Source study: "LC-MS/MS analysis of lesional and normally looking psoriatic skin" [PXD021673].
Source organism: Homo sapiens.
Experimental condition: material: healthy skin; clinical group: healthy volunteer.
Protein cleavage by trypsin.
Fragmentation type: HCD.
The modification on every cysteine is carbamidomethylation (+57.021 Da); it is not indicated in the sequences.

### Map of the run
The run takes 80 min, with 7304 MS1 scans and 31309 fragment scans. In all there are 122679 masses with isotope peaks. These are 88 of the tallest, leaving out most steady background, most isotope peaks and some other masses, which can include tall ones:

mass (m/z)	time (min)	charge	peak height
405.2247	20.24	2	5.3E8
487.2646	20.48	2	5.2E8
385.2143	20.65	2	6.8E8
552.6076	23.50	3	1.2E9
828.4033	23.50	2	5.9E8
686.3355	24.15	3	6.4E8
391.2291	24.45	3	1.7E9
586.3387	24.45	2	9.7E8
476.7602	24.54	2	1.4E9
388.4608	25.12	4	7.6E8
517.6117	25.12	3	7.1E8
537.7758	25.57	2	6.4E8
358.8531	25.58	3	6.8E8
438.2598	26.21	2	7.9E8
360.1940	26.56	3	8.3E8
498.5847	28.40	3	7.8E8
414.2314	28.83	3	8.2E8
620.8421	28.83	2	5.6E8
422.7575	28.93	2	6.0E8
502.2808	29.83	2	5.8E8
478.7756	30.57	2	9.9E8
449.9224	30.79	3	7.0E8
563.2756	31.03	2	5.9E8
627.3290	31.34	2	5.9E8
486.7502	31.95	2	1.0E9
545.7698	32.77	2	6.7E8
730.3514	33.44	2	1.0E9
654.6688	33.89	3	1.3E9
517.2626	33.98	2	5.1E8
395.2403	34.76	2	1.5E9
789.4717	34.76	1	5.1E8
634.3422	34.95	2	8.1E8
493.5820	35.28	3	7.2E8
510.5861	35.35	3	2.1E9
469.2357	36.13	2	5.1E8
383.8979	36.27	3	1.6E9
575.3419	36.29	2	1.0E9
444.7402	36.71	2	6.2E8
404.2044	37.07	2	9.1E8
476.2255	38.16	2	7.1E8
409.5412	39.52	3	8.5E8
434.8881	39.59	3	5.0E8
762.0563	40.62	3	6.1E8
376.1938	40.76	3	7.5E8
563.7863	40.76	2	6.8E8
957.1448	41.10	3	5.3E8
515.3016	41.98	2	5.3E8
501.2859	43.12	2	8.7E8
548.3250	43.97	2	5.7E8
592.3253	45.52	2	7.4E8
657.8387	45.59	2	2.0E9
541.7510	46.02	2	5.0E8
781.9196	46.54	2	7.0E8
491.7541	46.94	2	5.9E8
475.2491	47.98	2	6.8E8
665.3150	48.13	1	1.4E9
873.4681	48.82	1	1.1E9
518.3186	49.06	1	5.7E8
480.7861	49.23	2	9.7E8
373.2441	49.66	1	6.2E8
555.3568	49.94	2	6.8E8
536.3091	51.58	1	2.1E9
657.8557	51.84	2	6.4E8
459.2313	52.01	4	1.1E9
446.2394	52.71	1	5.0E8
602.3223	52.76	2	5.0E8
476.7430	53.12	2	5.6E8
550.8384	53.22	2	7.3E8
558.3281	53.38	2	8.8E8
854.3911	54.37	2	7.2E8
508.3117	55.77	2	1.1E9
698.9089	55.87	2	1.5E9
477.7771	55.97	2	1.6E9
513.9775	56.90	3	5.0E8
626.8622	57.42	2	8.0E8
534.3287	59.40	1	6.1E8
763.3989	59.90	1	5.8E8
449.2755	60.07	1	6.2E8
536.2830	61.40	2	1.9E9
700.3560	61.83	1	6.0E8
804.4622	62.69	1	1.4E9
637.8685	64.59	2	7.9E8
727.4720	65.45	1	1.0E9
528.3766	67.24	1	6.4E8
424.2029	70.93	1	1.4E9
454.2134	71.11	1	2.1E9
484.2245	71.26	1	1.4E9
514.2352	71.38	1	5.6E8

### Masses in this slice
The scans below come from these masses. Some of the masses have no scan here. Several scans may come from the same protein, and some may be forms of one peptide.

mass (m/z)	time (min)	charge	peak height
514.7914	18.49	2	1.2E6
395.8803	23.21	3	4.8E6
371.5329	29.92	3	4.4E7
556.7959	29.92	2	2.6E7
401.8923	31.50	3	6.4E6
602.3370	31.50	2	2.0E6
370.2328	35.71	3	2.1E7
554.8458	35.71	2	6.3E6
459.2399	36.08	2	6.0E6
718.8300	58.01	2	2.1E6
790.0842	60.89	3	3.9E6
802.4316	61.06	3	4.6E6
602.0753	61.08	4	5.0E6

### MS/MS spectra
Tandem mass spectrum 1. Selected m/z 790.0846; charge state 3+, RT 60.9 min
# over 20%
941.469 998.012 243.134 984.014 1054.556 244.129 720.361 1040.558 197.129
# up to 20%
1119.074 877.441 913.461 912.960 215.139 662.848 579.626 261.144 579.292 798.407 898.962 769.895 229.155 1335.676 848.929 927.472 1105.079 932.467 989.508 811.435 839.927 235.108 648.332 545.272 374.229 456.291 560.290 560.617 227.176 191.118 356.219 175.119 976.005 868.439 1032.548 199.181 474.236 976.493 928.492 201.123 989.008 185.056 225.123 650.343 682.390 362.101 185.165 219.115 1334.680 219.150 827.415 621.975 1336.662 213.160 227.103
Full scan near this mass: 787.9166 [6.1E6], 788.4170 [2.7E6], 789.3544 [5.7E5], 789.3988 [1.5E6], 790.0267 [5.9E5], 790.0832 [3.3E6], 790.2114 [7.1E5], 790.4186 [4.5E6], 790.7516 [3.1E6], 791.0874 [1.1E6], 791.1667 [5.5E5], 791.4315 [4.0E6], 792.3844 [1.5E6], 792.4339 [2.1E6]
Identified fragments:
y2+	261.144
y3+	374.229
b2+	213.160
b4+	456.291
b6+	682.390
b7+	811.435
b11++	662.848
b12++	720.361
b13++	769.895
b14++	798.407
b15++	848.929
b16++	877.441
b17++	912.960
b18++	941.469
b19++	998.012
b20++	1054.556
b21++	1119.074
y2-H2O+	243.134
y3-H2O+	356.219
b15-H2O++	839.927
b16-H2O++	868.439
b18-H2O++	932.467
b19-H2O++	989.008
b19-NH3++	989.508
a2+	185.165
internal LL-CO	199.181
internal PE	227.103
internal LL	227.176
b17++ isotope	913.461
Proposed sequence: IVSRPEELREDDVGTGAGLLEI [high, 99%]

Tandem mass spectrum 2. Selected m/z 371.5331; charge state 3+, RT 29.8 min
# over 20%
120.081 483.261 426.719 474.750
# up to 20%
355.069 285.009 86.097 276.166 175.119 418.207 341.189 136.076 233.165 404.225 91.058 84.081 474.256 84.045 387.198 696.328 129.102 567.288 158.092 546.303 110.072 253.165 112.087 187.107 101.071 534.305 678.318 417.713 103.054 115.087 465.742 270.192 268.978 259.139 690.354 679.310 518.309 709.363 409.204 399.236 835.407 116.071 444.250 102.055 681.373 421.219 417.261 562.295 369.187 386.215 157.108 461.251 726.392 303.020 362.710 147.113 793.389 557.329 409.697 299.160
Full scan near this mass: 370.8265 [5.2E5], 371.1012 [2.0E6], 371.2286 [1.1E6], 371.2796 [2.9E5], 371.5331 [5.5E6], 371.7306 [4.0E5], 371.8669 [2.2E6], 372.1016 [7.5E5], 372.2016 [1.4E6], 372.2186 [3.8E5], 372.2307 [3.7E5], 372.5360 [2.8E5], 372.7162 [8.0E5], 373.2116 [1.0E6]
Identified fragments:
y1+	175.119
y2+	276.166
y3+	404.225
y4+	567.288
y5+	696.328
y6++	426.719
y7++	483.261
b3+	417.261
b4+	546.303
b5+	709.363
y1-H2O+	157.108
y1-NH3+	158.092
y2-NH3+	259.139
y3-H2O+	386.215
y3-NH3+	387.198
y5-H2O+	678.318
y5-NH3+	679.310
y6-NH3+	835.407
y6-H2O++	417.713
y6-NH3++	418.207
y7-H2O++	474.256
y7-NH3++	474.750
a2+	233.165
a4+	518.309
a5+	681.373
internal LR	270.192
internal LRE	399.236
internal LREY	562.295
imm E-H2O	84.045
imm L/I	86.097
imm Q	101.071
imm E	102.055
imm R-NH3	112.087
imm F	120.081
imm Y	136.076
Proposed sequence: FLREYQTR [high, 99%]

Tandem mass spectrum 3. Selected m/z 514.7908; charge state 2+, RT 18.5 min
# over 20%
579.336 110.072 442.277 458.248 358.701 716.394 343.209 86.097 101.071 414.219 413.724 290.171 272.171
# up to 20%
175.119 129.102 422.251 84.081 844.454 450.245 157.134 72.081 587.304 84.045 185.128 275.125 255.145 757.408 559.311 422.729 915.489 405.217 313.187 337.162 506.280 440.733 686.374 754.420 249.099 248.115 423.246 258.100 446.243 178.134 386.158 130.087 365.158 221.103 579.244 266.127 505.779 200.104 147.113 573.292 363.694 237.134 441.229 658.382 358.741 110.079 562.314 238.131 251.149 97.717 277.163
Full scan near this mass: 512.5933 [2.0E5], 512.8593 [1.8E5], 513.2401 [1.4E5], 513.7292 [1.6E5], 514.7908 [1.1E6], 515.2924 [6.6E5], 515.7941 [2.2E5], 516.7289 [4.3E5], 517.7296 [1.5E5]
Identified fragments:
y1+	175.119
y2+	272.171
y3+	343.209
y4+	442.277
y5+	579.336
y5++	290.171
y6+	716.394
y6++	358.701
y7+	844.454
y7++	422.729
y8+	915.489
y8++	458.248
b2+	185.128
b3+	313.187
b4+	450.245
b5+	587.304
b6+	686.374
b7+	757.408
y2-NH3+	255.145
y5-NH3+	562.314
y7-NH3++	414.219
a2+	157.134
a4+	422.251
a5+	559.311
a6+	658.382
precursor-NH3++	506.280
internal AQ	200.104
internal HV	237.134
internal QH-CO	238.131
internal QH	266.127
internal HH	275.125
internal AQH	337.162
imm V	72.081
imm Q-NH3	84.045
imm L/I	86.097
imm Q	101.071
imm H	110.072
Proposed sequence: IAQHHVAPR [high, 99%]

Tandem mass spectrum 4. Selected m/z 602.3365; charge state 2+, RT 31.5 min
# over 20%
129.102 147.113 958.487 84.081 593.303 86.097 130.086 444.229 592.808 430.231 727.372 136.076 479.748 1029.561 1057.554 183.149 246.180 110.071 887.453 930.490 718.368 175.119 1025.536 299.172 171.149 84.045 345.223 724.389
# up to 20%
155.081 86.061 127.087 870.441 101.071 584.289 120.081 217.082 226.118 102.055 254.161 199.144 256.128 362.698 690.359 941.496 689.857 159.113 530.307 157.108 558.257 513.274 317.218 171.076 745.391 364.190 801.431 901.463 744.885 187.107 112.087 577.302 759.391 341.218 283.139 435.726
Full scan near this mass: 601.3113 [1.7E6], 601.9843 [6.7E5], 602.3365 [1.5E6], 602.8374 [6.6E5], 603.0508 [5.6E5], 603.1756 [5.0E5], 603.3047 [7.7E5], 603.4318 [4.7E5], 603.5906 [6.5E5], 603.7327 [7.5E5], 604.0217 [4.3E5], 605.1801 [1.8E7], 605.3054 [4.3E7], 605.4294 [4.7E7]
Identified fragments:
y1+	147.113
y2+	246.180
y3+	317.218
b2+	254.161
b6+	724.389
b6++	362.698
b7+	887.453
b7++	444.229
b8+	958.487
b8++	479.748
b9+	1057.554
y1-H2O+	129.102
y1-NH3+	130.086
a8+	930.490
a9+	1029.561
imm K-NH3	84.081
imm L/I	86.097
imm H	110.071
imm R-NH3	112.087
imm Y	136.076
Proposed sequence: RPHIYGYAVK [high, 98%]

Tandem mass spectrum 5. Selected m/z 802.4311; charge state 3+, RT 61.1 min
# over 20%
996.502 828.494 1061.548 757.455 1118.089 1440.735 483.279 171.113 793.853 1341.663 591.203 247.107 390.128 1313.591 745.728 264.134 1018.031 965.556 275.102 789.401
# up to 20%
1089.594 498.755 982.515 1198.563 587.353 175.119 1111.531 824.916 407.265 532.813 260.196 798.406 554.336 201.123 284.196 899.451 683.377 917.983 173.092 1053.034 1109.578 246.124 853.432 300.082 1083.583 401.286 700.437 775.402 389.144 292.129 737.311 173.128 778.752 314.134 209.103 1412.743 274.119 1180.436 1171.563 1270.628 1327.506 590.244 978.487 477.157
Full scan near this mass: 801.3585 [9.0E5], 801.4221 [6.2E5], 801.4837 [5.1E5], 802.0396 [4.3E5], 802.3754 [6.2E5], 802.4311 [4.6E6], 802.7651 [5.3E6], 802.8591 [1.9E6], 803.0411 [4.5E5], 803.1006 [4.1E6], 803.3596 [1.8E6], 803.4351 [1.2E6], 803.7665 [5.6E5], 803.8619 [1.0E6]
Identified fragments:
y1+	175.119
y3+	401.286
y5+	587.353
y6+	700.437
y7+	757.455
y8+	828.494
y9+	965.556
y9++	483.279
y10++	532.813
y16++	917.983
y17++	982.515
y18++	1018.031
y19++	1061.548
y20++	1118.089
y20+++	745.728
y21+++	778.752
b2+	171.113
b3+	284.196
b10+	1083.583
b12+	1341.663
b13+	1440.735
b14++	789.401
b15++	824.916
b16++	853.432
y19-NH3++	1053.034
y20-NH3++	1109.578
a13+	1412.743
internal LS-CO	173.128
internal LS	201.123
internal HA	209.103
Proposed sequence: AVLSAEQLRDEEVHAGLGELLR [high, 99%]

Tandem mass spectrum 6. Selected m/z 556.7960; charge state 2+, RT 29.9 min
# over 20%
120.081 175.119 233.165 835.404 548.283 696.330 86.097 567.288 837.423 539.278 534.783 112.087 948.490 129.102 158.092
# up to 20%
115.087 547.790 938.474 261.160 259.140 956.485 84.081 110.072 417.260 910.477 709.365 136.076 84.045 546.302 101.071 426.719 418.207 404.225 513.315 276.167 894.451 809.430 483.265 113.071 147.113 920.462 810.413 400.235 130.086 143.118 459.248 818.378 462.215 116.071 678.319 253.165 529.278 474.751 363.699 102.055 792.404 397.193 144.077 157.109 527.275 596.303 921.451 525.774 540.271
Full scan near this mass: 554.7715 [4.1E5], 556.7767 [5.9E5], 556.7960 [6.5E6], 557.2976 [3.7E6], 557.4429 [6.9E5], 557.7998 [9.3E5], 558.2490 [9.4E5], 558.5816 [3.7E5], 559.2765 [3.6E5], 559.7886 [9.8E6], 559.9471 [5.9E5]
Same neutral mass as scan 2, in a different charge state and at about the same time. Shared peaks include that scan's b5+, y1+, y2+, y3+, y4+, y5+, y6++ and y7++.
Identified fragments:
y1+	175.119
y2+	276.167
y3+	404.225
y4+	567.288
y5+	696.330
y6++	426.719
y7++	483.265
b2+	261.160
b3+	417.260
b4+	546.302
b5+	709.365
b6+	837.423
b7+	938.474
y1-H2O+	157.109
y1-NH3+	158.092
y2-NH3+	259.140
y5-H2O+	678.319
y6-NH3+	835.404
y6-NH3++	418.207
y7-NH3+	948.490
y7-NH3++	474.751
b3-NH3+	400.235
b4-NH3+	529.278
b7-H2O+	920.462
b7-NH3+	921.451
a2+	233.165
a6+	809.430
a7+	910.477
precursor-H2O++	547.790
precursor-NH3++	548.283
imm E-H2O	84.045
imm L/I	86.097
imm Q	101.071
imm E	102.055
imm R-NH3	112.087
imm F	120.081
imm Y	136.076
Proposed sequence: FLREYQTR [high, 99%]

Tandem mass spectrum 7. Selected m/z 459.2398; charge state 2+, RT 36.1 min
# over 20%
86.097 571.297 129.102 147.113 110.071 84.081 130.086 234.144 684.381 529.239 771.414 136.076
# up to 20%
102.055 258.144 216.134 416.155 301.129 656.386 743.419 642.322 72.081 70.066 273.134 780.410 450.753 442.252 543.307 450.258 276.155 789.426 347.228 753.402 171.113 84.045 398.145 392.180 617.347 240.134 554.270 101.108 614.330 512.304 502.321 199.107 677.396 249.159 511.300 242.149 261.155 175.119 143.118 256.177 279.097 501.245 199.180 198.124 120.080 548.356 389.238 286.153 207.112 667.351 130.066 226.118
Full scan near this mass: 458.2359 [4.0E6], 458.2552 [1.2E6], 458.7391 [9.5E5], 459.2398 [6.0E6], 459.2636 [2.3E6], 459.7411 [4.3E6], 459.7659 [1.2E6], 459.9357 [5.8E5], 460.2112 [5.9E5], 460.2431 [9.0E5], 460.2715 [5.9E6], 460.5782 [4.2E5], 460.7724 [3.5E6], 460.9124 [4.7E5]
Identified fragments:
y1+	147.113
y2+	276.155
y3+	389.238
y4+	502.321
y5+	617.347
y6+	780.410
b2+	301.129
b3+	416.155
b4+	529.239
b5+	642.322
y1-H2O+	129.102
y1-NH3+	130.086
y2-H2O+	258.144
b3-H2O+	398.145
a2+	273.134
a4+	501.245
a5+	614.330
internal YD	279.097
internal YDL	392.180
imm E-H2O	84.045
imm K-NH3	84.081
imm L/I	86.097
imm K	101.108
imm E	102.055
imm H	110.071
imm Y	136.076
Proposed sequence: HYDLLEK [high, 99%]

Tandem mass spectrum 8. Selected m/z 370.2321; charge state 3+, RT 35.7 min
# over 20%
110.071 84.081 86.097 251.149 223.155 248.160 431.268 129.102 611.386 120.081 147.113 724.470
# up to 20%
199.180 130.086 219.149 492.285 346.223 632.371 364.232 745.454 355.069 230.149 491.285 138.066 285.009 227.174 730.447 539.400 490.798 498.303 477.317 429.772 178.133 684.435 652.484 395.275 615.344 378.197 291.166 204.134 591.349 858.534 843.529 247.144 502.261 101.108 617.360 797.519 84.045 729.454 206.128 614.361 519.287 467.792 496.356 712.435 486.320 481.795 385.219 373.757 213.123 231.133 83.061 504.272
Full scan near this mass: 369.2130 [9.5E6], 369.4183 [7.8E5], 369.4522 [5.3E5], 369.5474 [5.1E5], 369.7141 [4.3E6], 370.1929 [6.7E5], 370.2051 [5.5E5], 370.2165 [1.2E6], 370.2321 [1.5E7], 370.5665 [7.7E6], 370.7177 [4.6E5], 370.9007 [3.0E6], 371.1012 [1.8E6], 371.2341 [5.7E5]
Identified fragments:
y1+	147.113
y2+	248.160
y4+	519.287
y5+	632.371
y6+	745.454
y7+	858.534
y7++	429.772
b2+	251.149
b3+	364.232
b4+	477.317
b6++	373.757
b7++	431.268
b8++	481.795
y1-H2O+	129.102
y1-NH3+	130.086
y2-H2O+	230.149
y2-NH3+	231.133
y4-NH3+	502.261
y5-H2O+	614.361
y5-NH3+	615.344
b3-H2O+	346.223
a2+	223.155
internal LL-CO	199.180
internal LL	227.174
internal LRD	385.219
internal LILR	496.356
internal ILRD	498.303
imm K-NH3	84.081
imm L/I	86.097
imm K	101.108
imm H	110.071
Proposed sequence: HLLILRDTK [high, 99%]

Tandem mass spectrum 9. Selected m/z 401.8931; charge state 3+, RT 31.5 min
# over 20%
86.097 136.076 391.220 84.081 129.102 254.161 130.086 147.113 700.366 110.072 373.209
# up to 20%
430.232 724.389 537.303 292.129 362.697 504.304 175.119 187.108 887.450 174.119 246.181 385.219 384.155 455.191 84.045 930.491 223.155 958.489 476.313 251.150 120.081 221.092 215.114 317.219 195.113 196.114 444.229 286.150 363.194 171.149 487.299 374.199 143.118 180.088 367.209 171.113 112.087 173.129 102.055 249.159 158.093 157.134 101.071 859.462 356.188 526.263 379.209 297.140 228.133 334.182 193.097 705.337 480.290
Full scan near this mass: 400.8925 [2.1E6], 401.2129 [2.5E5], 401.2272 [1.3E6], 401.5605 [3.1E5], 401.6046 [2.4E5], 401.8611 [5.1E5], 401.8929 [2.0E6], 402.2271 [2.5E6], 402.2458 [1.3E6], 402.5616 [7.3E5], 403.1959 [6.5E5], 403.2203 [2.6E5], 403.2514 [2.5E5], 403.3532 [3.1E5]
The same neutral mass as scan 4, in a different charge state and at about the same time. Shared peaks include that scan's b6+, b6++, b7+, b7++, b8+, y1+, y2+ and y3+.
Identified fragments:
y1+	147.113
y2+	246.181
y3+	317.219
y5+	537.303
y6+	700.366
b2+	254.161
b3+	391.220
b3++	196.114
b4+	504.304
b6+	724.389
b6++	362.697
b7+	887.450
b7++	444.229
b8+	958.489
y1-H2O+	129.102
y1-NH3+	130.086
b3-H2O+	373.209
b3-H2O++	187.108
a7+	859.462
a8+	930.491
internal AV-CO	143.118
internal AV	171.113
internal YG-CO	193.097
internal YG	221.092
internal HI-CO	223.155
internal HI	251.150
internal GYA	292.129
internal YGY	384.155
internal YGYA	455.191
imm K-NH3	84.081
imm L/I	86.097
imm H	110.072
imm R-NH3	112.087
imm Y	136.076
Proposed sequence: RPHIYGYAVK [high, 99%]

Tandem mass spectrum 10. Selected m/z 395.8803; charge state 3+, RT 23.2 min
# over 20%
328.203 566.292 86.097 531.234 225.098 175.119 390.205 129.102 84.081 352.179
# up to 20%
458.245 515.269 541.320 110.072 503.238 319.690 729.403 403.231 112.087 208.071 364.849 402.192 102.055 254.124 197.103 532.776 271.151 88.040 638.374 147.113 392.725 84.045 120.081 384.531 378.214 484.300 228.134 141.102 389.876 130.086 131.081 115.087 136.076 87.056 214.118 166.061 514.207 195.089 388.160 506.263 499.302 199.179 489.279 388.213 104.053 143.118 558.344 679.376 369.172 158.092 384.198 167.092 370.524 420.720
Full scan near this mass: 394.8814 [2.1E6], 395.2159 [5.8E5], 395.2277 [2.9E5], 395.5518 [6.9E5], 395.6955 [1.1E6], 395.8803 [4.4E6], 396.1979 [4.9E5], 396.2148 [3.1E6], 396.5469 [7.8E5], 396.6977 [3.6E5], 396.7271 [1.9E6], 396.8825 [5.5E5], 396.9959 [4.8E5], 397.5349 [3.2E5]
Identified fragments:
y1+	175.119
y5+	558.344
y6++	328.203
y7++	392.725
y8++	458.245
b2+	271.151
b3+	402.192
b4+	531.234
b9++	506.263
y1-NH3+	158.092
y4-NH3+	484.300
y5-NH3+	541.320
y6-NH3+	638.374
y6-NH3++	319.690
b2-NH3+	254.124
b4-NH3+	514.207
a1+	87.056
a4+	503.238
precursor-H2O+++	389.876
precursor-NH3+++	390.205
internal GGL	228.134
imm E-H2O	84.045
imm L/I	86.097
imm E	102.055
imm M	104.053
imm R-NH3	112.087
Proposed sequence: NRMEPGGLRR [high, 99%]

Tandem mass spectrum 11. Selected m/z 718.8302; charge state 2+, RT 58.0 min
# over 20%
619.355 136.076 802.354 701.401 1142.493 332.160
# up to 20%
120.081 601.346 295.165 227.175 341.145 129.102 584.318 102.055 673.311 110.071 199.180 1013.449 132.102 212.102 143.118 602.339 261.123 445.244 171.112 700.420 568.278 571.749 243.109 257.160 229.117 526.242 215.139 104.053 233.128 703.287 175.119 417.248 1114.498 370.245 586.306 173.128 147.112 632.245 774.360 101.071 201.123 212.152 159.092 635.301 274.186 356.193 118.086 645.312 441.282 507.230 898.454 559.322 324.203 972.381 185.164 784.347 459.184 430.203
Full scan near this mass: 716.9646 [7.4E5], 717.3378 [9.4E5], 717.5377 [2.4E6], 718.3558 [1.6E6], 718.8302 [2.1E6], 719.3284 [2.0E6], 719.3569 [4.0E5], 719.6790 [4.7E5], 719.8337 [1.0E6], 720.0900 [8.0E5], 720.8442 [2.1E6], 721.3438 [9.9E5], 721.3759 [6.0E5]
Identified fragments:
y1+	132.102
y2+	295.165
y5+	635.301
b2+	171.112
b5+	526.242
b6+	673.311
b7+	802.354
b9+	1013.449
b9++	507.230
b10+	1142.493
b10++	571.749
b7-H2O+	784.347
a2+	143.118
a6+	645.312
a7+	774.360
a10+	1114.498
internal EPN	341.145
imm E	102.055
imm M	104.053
imm H	110.071
imm F	120.081
imm Y	136.076
Proposed sequence: VAMSHFEPNEYI [high, 99%]

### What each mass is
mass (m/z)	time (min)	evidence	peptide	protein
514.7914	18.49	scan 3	IAQHHVAPR	NCCRP1
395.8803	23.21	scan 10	NRMEPGGLRR	NCCRP1
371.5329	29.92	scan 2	FLREYQTR	ORM1 (or a close relative)
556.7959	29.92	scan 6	FLREYQTR	ORM1 (or a close relative)
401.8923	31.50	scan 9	RPHIYGYAVK	TMT1A
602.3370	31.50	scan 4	RPHIYGYAVK	TMT1A
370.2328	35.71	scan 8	HLLILRDTK	ORM1
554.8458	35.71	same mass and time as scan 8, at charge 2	HLLILRDTK	ORM1
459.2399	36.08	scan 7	HYDLLEK	ACO2
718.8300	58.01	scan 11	VAMSHFEPNEYI	ACO2
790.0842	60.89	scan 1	IVSRPEELREDDVGTGAGLLEI	CCT3
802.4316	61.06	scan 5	AVLSAEQLRDEEVHAGLGELLR	SERPINH1
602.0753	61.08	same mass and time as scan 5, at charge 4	AVLSAEQLRDEEVHAGLGELLR	SERPINH1

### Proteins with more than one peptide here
- Scans 2, 6 and 8: 2 peptides of Alpha-1-acid glycoprotein 1 (ORM1, P02763). These scans cover residues 79-86 and 118-126 of its 201 residues. 1 of the peptides could also come from a close relative.
- Scans 3 and 10: 2 peptides of F-box only protein 50 (NCCRP1, Q6ZVX7). These scans cover residues 209-217 and 252-261 of its 275 residues.
- Scans 7 and 11: 2 peptides of Aconitate hydratase, mitochondrial (ACO2, Q99798). These scans cover residues 32-50 of its 780 residues.